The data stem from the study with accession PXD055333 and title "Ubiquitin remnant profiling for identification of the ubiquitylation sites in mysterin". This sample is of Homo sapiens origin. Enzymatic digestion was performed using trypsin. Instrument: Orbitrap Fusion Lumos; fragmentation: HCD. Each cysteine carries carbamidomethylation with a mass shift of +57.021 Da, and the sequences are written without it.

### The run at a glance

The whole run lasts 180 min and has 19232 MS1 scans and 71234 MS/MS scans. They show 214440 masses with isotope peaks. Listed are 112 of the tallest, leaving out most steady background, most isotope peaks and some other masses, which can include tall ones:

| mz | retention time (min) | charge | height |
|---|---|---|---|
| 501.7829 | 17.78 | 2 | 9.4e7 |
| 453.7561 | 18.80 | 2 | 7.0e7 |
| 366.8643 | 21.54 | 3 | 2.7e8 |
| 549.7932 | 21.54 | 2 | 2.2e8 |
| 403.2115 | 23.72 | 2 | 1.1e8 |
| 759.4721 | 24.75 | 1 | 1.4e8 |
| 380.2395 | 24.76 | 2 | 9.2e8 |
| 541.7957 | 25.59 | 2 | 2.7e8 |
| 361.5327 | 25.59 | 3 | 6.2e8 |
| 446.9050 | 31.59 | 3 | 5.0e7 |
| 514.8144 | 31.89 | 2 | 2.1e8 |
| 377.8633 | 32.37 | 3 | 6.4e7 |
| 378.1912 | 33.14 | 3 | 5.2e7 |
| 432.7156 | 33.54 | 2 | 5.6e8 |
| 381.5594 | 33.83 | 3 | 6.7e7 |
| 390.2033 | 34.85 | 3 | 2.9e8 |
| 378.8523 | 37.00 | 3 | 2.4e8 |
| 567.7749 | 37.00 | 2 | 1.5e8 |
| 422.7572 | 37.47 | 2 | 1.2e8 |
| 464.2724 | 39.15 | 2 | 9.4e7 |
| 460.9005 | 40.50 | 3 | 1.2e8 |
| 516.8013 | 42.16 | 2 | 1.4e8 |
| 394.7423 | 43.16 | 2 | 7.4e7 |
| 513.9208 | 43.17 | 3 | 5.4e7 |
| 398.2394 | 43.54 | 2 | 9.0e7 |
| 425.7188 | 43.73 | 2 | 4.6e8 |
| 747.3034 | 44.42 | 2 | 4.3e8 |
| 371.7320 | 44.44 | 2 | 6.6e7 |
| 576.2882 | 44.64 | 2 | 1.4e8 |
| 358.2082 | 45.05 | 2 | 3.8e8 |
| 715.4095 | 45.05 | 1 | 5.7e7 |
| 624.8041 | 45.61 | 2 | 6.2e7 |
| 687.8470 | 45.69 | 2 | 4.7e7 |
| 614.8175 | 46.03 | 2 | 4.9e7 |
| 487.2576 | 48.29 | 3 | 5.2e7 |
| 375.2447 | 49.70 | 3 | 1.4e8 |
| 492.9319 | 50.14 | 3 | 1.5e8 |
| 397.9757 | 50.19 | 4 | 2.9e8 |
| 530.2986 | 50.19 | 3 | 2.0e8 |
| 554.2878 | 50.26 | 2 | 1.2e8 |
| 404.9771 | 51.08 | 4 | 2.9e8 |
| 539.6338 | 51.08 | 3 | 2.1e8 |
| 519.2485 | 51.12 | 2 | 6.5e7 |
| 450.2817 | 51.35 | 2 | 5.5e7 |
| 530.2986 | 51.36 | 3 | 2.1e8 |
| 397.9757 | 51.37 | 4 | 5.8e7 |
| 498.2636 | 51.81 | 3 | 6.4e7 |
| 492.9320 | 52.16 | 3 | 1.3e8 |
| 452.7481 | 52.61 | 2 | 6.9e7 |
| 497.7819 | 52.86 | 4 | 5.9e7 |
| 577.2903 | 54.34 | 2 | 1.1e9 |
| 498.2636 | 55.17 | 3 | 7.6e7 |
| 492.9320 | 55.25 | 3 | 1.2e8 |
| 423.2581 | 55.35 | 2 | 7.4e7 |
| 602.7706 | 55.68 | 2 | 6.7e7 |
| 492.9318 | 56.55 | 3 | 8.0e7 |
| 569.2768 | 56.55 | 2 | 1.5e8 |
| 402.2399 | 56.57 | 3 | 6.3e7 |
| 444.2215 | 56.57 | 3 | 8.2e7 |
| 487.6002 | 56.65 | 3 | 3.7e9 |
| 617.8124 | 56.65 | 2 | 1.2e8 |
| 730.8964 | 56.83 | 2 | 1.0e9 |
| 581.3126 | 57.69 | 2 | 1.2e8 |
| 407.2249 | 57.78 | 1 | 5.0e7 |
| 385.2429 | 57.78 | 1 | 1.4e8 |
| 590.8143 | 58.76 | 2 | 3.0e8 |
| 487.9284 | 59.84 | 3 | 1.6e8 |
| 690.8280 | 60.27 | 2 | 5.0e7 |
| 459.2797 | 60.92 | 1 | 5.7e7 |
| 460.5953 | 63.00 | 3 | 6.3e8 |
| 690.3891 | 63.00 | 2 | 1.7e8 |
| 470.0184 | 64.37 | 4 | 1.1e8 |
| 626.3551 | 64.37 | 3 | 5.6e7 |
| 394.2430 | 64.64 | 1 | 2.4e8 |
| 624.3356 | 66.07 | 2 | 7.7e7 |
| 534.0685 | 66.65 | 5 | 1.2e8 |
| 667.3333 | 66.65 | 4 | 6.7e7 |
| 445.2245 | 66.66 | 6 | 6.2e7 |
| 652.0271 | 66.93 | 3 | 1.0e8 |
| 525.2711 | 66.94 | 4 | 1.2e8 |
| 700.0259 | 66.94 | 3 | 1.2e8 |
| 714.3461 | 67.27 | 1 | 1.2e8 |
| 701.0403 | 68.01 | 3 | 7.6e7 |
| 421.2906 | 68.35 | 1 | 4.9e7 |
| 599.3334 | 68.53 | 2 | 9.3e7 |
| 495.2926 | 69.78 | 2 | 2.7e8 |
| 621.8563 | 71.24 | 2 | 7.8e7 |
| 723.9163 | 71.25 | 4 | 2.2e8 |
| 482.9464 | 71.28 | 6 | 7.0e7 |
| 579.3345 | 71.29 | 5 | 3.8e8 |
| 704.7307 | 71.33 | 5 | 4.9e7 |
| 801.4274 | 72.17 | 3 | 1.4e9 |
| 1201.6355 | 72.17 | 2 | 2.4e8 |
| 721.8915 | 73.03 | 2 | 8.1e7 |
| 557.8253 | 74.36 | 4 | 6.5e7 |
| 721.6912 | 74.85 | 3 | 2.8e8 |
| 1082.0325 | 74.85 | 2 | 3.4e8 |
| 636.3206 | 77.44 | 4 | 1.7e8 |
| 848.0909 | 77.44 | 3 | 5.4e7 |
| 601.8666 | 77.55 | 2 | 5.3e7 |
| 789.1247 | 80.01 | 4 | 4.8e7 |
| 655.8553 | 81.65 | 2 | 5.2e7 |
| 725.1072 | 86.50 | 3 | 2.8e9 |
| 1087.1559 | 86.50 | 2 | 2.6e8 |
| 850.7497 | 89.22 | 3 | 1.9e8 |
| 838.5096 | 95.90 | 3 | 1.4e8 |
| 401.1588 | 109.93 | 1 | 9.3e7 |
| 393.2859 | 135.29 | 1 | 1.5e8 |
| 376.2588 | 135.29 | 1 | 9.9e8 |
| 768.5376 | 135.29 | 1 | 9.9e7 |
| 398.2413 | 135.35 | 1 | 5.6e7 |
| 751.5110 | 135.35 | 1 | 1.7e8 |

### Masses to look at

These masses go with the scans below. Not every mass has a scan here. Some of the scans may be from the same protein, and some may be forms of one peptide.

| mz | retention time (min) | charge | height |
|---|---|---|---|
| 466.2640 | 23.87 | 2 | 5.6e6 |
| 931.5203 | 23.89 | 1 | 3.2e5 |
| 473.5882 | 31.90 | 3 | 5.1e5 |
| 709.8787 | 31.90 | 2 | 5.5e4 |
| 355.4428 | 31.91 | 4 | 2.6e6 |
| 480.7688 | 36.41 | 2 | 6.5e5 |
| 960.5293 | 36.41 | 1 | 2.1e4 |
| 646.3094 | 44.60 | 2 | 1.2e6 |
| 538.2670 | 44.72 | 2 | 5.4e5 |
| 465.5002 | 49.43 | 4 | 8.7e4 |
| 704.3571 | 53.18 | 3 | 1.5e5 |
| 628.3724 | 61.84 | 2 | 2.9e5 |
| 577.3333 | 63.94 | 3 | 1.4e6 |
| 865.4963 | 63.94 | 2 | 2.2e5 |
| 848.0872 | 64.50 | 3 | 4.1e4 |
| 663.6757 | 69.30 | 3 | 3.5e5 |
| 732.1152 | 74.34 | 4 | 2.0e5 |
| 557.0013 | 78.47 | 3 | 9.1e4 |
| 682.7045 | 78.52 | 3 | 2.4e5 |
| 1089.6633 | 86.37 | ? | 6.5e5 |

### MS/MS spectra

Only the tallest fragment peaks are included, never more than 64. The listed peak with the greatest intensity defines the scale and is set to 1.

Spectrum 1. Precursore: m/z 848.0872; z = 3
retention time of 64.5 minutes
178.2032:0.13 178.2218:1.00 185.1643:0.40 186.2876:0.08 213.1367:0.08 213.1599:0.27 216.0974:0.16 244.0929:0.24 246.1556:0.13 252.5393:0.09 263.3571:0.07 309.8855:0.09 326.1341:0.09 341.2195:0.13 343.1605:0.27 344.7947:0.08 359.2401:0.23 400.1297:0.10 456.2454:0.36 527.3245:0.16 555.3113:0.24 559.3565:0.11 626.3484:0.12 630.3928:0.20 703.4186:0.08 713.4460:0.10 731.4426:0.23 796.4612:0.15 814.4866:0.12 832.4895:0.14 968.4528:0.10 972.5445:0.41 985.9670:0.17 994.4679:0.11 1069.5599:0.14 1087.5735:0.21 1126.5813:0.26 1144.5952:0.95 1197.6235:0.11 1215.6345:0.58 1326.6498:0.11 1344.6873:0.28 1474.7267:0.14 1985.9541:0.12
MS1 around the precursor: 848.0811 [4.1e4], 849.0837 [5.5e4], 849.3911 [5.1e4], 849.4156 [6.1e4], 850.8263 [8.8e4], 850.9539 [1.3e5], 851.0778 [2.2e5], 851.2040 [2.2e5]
Peak identities: -
Match: no confident match

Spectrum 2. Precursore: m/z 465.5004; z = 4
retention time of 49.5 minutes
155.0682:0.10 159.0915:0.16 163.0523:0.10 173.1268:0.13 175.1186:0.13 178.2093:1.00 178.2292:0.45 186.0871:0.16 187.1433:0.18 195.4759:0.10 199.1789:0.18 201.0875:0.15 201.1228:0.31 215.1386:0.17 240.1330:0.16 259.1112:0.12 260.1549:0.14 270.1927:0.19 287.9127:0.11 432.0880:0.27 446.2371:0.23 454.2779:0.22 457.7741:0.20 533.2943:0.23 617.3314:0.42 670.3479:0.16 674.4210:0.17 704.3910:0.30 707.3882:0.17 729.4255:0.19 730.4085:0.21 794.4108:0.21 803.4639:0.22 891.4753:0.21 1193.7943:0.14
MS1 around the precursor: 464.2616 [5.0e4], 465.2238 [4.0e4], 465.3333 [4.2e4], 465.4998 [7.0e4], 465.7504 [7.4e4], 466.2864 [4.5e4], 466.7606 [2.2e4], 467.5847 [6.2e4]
Peak identities: 707.39: y6; 794.41: y7; 891.48: y8; 446.24: y8^2+; 270.19: b2; 454.28: b4; 670.35: b6; 533.29: b10^2+; 175.12: b3-H2O^2+
Match: RIPSTDANLPSGGK[GG]GFK
ID confidence: 0.75
Close rivals: RIPSTDANLPSGGKGFK[GG] (0.10)
Source protein: Ras-related protein Rab-22A (RAB22A, Q9UL26)

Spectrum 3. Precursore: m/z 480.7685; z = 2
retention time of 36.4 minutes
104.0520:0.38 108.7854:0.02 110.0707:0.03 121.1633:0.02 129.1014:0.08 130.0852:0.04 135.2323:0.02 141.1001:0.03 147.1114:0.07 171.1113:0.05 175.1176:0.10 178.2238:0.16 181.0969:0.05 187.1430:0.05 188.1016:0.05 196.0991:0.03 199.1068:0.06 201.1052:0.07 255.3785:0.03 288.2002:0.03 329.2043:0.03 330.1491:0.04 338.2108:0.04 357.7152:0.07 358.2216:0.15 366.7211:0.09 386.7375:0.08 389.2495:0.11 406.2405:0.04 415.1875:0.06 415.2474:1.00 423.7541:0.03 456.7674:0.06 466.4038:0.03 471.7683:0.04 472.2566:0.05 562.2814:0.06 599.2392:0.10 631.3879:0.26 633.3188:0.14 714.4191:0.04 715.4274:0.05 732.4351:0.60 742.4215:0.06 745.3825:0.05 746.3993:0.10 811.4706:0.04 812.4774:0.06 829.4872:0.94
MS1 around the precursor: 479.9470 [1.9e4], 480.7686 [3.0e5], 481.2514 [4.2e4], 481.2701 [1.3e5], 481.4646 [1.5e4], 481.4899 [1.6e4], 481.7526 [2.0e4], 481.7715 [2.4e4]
Peak identities: 175.12: y1; 288.20: y2; 389.25: y3; 631.39: y4; 732.44: y5; 366.72: y5^2+; 829.49: y6; 415.25: y6^2+; 330.15: b3; 714.42: y5-H2O; 357.72: y5-H2O^2+; 811.47: y6-H2O; 406.24: y6-H2O^2+; 201.11: a2; 472.26: precursor-NH3^2+; 171.11: internal-PT-CO; 181.10: internal-PT-H2O; 199.11: internal-PT; 104.05: immonium M
Match: MPTK[GG]TLR
ID confidence: 0.99
Source protein: Small ribosomal subunit protein uS10 (RPS20, P60866)

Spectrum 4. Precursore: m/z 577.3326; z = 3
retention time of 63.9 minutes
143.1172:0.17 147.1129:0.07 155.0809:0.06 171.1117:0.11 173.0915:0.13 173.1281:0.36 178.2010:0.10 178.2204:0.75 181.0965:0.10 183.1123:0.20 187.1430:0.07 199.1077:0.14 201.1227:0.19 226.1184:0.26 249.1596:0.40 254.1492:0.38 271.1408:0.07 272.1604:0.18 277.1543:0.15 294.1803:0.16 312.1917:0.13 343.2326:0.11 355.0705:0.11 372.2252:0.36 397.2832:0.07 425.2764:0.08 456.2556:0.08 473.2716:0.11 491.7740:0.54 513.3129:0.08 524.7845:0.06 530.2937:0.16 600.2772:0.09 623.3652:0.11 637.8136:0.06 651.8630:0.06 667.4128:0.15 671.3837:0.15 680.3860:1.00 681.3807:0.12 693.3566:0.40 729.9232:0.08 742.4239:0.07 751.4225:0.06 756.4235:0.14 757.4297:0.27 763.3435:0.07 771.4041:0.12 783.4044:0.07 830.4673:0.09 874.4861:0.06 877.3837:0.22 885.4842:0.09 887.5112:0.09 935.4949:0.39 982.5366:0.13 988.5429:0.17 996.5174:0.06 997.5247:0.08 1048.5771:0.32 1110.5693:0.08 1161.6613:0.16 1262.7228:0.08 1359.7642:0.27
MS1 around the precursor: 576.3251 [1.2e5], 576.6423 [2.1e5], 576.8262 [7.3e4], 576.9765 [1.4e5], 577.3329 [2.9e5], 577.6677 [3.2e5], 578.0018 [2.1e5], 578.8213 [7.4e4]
Peak identities: 147.11: y1; 372.23: y3; 473.27: y4; 530.29: y5; 693.36: y6; 935.49: y7; 1048.58: y8; 1161.66: y9; 1359.76: y11; 680.39: y11^2+; 729.92: y12^2+; 201.12: b2; 272.16: b3; 183.11: b2-H2O; 254.15: b3-H2O; 173.13: a2; 143.12: internal-AV-CO; 155.08: internal-TA-H2O; 171.11: internal-AV; 173.09: internal-TA; 181.10: internal-PT-H2O; 199.11: internal-PT; 226.12: internal-PQ; 294.18: internal-PTL-H2O; 312.19: internal-PTL; 425.28: internal-PTLL; 667.41: internal-PTLLK[GG]
Match: VTAVPTLLK[GG]YGTPQK
ID confidence: 0.99
Source protein: Thioredoxin domain-containing protein 17 (TXNDC17, Q9BRA2)

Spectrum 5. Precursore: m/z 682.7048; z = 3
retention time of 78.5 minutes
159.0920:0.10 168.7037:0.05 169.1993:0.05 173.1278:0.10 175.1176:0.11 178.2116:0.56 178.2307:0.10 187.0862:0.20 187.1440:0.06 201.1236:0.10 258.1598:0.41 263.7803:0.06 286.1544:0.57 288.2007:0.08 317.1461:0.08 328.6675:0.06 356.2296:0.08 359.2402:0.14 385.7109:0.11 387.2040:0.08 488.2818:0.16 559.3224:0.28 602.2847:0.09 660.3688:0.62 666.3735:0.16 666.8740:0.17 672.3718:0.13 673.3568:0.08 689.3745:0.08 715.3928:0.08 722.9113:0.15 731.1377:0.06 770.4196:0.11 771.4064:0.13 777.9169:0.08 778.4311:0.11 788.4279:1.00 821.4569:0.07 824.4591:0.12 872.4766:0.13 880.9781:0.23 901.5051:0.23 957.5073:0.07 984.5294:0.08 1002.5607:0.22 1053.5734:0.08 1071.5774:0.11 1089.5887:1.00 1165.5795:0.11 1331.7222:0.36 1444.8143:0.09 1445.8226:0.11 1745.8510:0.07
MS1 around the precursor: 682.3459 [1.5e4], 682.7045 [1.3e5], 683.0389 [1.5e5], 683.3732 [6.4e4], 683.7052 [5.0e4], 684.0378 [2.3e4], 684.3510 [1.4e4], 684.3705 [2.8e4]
Peak identities: 175.12: y1; 288.20: y2; 359.24: y3; 488.28: y4; 559.32: y5; 660.37: y6; 788.43: y7; 901.51: y8; 1002.56: y9; 1089.59: y10; 1331.72: y11; 666.37: y11^2+; 1444.81: y12; 722.91: y12^2+; 880.98: y15^2+; 286.15: b2; 387.20: b3; 602.28: b5; 957.51: b7; 770.42: y7-H2O; 771.41: y7-NH3; 385.71: y7-H2O^2+; 984.53: y9-H2O; 1071.58: y10-H2O; 778.43: y13-NH3^2+; 821.46: y14-H2O^2+; 872.48: y15-NH3^2+; 258.16: a2; 317.15: internal-TSQ; 356.23: internal-LK[GG]; 159.09: immonium W; 666.87: y11^2+ M+1; 1445.82: y12 M+1
Match: VWTSQLK[GG]STIQTAEALR
ID confidence: 0.99
Source protein: 6-phosphofructo-2-kinase/fructose-2,6-bisphosphatase 3 (PFKFB3, Q16875)

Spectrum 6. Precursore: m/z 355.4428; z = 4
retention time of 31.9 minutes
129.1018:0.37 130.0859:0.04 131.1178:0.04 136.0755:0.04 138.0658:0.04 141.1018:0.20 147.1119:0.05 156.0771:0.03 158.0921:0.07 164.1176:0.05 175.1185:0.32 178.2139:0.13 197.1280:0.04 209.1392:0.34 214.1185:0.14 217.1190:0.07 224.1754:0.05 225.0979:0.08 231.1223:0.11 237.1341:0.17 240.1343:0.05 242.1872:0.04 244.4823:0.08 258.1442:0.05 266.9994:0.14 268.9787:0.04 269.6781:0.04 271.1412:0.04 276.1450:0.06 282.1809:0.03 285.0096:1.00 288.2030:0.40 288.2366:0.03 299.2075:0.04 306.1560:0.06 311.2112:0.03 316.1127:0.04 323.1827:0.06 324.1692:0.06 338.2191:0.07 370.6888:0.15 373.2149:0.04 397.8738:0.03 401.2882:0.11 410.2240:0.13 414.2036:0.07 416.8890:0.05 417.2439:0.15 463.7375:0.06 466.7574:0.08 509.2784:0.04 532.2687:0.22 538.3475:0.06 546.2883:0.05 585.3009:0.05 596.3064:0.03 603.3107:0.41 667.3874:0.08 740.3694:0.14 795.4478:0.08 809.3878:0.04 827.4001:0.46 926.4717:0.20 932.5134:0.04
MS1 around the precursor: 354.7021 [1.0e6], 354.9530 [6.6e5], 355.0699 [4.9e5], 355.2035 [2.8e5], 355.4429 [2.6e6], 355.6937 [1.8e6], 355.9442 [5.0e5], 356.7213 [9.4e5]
Peak identities: 175.12: y1; 288.20: y2; 417.24: y3; 546.29: y4; 603.31: y5; 740.37: y6; 370.69: y6^2+; 827.40: y7; 414.20: y7^2+; 926.47: y8; 463.74: y8^2+; 532.27: y9^2+; 158.09: y1-NH3; 585.30: y5-H2O; 809.39: y7-H2O; 338.22: b2-H2O; 306.16: internal-HVS-H2O; 316.11: internal-GEE; 324.17: internal-HVS
Match: LK[GG]HVSHGEELR
ID confidence: 0.99
Source protein: Podocalyxin-like protein 2 (PODXL2, Q9NZ53)

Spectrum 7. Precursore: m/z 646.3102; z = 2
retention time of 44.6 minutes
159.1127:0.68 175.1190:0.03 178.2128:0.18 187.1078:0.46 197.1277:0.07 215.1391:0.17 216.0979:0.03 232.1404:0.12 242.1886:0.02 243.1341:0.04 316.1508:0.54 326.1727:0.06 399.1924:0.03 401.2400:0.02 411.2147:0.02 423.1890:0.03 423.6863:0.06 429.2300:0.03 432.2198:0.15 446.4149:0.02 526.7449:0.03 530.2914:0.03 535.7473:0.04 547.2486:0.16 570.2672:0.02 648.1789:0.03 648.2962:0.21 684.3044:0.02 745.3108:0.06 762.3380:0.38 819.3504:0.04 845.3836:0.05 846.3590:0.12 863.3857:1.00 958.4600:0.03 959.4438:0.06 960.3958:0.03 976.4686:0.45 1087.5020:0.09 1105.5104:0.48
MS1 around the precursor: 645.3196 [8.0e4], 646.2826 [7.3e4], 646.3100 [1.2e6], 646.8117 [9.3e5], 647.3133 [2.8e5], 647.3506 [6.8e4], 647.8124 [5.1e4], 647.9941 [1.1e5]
Peak identities: 175.12: y1; 976.47: y7; 1105.51: y8; 187.11: b2; 316.15: b3; 958.46: y7-H2O; 959.44: y7-NH3; 1087.50: y8-H2O; 159.11: a2
Match: SVEVK[GG]EEDSR
ID confidence: 0.90
Source protein: Chromodomain-helicase-DNA-binding protein 9 (CHD9, Q3L8U1)

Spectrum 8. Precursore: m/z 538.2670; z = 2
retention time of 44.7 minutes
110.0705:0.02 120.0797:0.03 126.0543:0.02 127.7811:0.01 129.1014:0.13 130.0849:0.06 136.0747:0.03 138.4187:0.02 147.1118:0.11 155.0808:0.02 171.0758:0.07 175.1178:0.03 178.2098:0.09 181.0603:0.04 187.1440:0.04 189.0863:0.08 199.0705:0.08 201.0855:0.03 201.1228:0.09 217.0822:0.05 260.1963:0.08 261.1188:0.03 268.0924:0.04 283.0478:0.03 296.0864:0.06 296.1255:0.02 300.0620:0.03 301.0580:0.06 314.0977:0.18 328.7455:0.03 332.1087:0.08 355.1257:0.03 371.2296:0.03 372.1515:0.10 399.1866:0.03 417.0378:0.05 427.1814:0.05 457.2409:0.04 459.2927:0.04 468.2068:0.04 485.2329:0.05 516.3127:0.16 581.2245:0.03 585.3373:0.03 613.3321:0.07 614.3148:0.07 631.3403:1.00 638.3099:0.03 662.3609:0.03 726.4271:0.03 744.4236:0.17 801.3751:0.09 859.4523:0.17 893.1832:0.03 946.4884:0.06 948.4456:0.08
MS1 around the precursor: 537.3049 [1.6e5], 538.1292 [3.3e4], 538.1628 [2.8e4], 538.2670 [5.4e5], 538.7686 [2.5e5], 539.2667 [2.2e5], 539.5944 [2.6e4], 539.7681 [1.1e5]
Peak identities: 147.11: y1; 260.20: y2; 631.34: y5; 859.45: y7; 946.49: y8; 217.08: b2; 129.10: y1-H2O; 130.08: y1-NH3; 613.33: y5-H2O; 614.31: y5-NH3; 199.07: b2-H2O; 427.18: b4-H2O; 189.09: a2; 201.12: internal-SL; 372.15: internal-EQN; 485.23: internal-EQNL
Match: ESLDEQNLK
ID confidence: 0.45
Close rivals: ESLEDQNLK (0.15)

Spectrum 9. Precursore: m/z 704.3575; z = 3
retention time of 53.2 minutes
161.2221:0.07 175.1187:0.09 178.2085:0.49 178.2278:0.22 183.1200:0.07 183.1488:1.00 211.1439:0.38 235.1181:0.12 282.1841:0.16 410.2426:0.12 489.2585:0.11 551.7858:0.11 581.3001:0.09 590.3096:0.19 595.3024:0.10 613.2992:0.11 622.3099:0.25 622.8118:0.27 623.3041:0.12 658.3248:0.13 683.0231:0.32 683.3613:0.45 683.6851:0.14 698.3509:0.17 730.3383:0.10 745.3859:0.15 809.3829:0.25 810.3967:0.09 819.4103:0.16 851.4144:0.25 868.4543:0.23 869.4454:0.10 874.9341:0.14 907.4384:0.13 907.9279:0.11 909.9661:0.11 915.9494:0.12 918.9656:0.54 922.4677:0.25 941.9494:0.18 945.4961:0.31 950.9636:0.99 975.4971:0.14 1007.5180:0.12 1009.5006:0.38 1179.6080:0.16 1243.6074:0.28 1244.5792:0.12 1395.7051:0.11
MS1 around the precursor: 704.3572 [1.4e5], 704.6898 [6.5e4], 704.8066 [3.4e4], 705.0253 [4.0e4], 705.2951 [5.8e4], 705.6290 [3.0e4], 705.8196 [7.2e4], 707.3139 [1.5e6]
Peak identities: 175.12: y1; 809.38: y7; 922.47: y8; 1009.50: y9; 1243.61: y11; 622.31: y11^2+; 851.41: y14^2+; 950.96: y16^2+; 211.14: b2; 282.18: b3; 410.24: b4; 868.45: b7; 551.79: b9^2+; 595.30: b10^2+; 745.39: y7-CH4SO; 945.50: y9-CH4SO; 1179.61: y11-CH4SO; 590.31: y11-CH4SO^2+; 613.30: y11-H2O^2+; 918.97: y16-CH4SO^2+; 941.95: y16-H2O^2+; 183.15: a2; 683.02: precursor-CH4SO^3+; 698.35: precursor-H2O^3+; 235.12: internal-PH; 622.81: y11^2+ M+1; 683.36: precursor-CH4SO^3+ M+1
Match: PIAQK[GG]SEPHSLSSEALM[Oxidation]R
ID confidence: 0.99
Source protein: Diablo IAP-binding mitochondrial protein (DIABLO, Q9NR28)

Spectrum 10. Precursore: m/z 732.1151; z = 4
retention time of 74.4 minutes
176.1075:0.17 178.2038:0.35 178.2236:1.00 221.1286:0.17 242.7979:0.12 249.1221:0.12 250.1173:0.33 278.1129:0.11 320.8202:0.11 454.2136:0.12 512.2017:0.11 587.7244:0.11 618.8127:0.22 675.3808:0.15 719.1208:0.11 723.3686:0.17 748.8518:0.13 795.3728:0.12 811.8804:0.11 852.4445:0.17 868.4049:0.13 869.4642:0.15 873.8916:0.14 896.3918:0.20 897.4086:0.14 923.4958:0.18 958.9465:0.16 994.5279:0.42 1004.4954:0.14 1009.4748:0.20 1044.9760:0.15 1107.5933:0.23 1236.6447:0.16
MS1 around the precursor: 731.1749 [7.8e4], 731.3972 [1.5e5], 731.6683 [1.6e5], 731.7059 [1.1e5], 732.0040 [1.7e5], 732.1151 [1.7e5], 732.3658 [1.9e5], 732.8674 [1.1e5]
Peak identities: 852.44: y8; 923.50: y9; 994.53: y10; 1107.59: y11; 675.38: y12^2+; 249.12: b2; 868.40: b8-NH3; 221.13: a2
Match: FTTNANHVVFN[Deamidated]GDGTK[GG]IAAGSSDFLVK
ID confidence: 0.45
Close rivals: FTTNAN[Deamidated]HVVFNGDGTK[GG]IAAGSSDFLVK (0.10); FTTN[Deamidated]ANHVVFNGDGTK[GG]IAAGSSDFLVK (0.05)
Source protein: WD repeat and HMG-box DNA-binding protein 1 (WDHD1, O75717), if the peptide is right

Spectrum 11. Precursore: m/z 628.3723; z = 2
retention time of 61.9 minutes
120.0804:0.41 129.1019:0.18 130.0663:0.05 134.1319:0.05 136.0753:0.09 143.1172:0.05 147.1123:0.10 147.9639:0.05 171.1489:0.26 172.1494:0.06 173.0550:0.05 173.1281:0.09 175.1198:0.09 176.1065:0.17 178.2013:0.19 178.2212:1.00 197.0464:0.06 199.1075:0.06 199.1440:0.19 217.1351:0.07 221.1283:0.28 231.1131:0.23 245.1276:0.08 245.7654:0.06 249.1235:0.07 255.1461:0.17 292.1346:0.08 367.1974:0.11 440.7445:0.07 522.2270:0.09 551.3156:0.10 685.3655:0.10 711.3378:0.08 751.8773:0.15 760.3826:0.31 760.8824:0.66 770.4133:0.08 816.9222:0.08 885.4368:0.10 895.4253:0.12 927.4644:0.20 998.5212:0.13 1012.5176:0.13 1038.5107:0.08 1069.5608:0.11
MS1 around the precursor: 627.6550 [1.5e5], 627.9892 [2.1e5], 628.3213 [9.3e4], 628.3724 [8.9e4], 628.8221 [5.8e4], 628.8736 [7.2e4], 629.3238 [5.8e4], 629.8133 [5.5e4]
Peak identities: -
Match: none found

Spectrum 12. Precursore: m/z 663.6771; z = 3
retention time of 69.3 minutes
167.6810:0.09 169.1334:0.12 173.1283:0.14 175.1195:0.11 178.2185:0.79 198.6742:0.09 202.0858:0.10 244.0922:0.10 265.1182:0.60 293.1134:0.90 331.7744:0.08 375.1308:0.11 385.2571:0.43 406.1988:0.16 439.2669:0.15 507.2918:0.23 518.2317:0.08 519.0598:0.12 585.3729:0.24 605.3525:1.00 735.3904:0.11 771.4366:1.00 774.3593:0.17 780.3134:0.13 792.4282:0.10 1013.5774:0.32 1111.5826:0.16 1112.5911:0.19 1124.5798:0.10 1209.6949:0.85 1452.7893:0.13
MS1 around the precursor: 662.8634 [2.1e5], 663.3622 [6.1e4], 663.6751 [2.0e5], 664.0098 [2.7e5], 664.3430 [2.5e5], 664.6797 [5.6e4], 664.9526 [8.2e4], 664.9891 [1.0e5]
Peak identities: 175.12: y1; 385.26: y3; 585.37: y5; 771.44: y7; 1013.58: y8; 507.29: y8^2+; 1209.69: y10; 605.35: y10^2+; 1452.79: y13; 293.11: b2; 406.20: b3; 265.12: a2; 244.09: internal-DGA; 439.27: internal-PVK[GG]
Match: YEIMDGAPVK[GG]GESIPIR
ID confidence: 0.99
Source protein: Vacuolar protein sorting-associated protein 26A (VPS26A, O75436)

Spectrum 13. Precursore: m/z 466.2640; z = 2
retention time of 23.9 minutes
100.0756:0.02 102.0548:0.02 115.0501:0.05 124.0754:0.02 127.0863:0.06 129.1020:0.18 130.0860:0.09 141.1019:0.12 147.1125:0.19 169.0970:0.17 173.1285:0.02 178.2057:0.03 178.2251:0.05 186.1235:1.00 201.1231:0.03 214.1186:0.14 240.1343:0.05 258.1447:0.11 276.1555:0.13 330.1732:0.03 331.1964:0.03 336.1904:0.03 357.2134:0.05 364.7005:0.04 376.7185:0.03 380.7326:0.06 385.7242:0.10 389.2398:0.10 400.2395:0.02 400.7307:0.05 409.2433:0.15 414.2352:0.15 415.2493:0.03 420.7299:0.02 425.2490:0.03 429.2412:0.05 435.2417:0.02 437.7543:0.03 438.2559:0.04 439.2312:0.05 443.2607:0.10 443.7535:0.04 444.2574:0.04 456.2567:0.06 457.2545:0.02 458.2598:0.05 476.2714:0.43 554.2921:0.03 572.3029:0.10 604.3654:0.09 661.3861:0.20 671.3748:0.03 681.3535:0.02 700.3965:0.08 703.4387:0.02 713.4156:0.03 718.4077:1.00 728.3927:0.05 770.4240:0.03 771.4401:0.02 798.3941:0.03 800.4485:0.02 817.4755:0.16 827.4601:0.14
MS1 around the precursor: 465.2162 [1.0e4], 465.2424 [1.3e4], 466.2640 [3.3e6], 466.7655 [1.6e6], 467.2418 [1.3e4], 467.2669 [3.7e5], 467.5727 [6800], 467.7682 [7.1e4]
Peak identities: 147.11: y1; 276.16: y2; 389.24: y3; 476.27: y4; 718.41: y5; 817.48: y6; 409.24: y6^2+; 214.12: b2; 456.26: b3; 129.10: y1-H2O; 130.09: y1-NH3; 258.14: y2-H2O; 458.26: y4-H2O; 700.40: y5-H2O; 800.45: y6-NH3; 400.24: y6-H2O^2+; 400.73: y6-NH3^2+; 439.23: b3-NH3; 186.12: a2; 457.25: precursor-H2O^2+; 173.13: internal-SL-CO; 201.12: internal-SL; 425.25: internal-K[GG]SL-H2O; 443.26: internal-K[GG]SL; 572.30: internal-K[GG]SLE; 102.05: immonium E
Match: NVK[GG]SLEK
ID confidence: 0.99
Source protein: Small ribosomal subunit protein uS10 (RPS20, P60866)

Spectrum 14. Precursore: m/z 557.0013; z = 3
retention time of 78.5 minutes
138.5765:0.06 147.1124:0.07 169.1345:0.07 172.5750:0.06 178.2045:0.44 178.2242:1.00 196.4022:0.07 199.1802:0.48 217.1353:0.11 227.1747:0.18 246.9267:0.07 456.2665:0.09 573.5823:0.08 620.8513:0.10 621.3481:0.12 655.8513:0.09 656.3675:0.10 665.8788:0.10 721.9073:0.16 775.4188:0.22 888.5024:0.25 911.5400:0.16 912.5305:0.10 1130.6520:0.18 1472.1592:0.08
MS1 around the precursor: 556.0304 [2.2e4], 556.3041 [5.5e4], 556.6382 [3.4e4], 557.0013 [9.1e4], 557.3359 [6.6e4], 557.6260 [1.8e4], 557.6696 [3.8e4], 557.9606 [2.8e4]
Peak identities: 147.11: y1; 775.42: y7; 888.50: y8; 721.91: y12^2+; 227.17: b2; 620.85: y10-H2O^2+; 656.37: y11-H2O^2+; 199.18: a2; 621.35: y10-H2O^2+ M+1
Match: LILAQK[GG]LSELAVEK
ID confidence: 0.90
Source protein: WD repeat and HMG-box DNA-binding protein 1 (WDHD1, O75717)

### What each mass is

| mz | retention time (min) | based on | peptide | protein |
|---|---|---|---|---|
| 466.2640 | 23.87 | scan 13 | NVK[GG]SLEK | RPS20 |
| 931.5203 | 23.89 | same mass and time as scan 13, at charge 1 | NVK[GG]SLEK | RPS20 |
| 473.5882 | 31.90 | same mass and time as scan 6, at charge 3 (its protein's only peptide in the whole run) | LK[GG]HVSHGEELR | PODXL2 (rests on one peptide) |
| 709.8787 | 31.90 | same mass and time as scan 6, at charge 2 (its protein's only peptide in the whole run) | LK[GG]HVSHGEELR | PODXL2 (rests on one peptide) |
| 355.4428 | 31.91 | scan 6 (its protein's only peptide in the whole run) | LK[GG]HVSHGEELR | PODXL2 (rests on one peptide) |
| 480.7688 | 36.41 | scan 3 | MPTK[GG]TLR | RPS20 |
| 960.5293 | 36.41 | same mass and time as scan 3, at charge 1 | MPTK[GG]TLR | RPS20 |
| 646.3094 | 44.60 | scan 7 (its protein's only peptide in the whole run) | SVEVK[GG]EEDSR | CHD9 (rests on one peptide) |
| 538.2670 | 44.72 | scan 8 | ESLDEQNLK (only a guess) | - |
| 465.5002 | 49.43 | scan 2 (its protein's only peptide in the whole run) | RIPSTDANLPSGGK[GG]GFK (site uncertain) | RAB22A (rests on one peptide) |
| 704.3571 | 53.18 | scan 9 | PIAQK[GG]SEPHSLSSEALM[Oxidation]R | DIABLO |
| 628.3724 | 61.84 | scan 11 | not assigned | - |
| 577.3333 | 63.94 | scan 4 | VTAVPTLLK[GG]YGTPQK | TXNDC17 |
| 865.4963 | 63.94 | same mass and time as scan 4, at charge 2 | VTAVPTLLK[GG]YGTPQK | TXNDC17 |
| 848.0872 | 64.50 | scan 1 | not assigned | - |
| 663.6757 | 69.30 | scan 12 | YEIMDGAPVK[GG]GESIPIR | VPS26A |
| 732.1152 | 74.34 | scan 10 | FTTNANHVVFN[Deamidated]GDGTK[GG]IAAGSSDFLVK (only a guess) | WDHD1, if the peptide is right |
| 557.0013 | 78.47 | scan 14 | LILAQK[GG]LSELAVEK | WDHD1 |
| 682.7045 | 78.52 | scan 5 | VWTSQLK[GG]STIQTAEALR | PFKFB3 |
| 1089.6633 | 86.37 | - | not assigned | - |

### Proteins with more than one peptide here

- Scans 3 and 13: 2 peptides of Small ribosomal subunit protein uS10 (RPS20, P60866). These scans cover residues 28-34 and 56-62 of its 119 residues.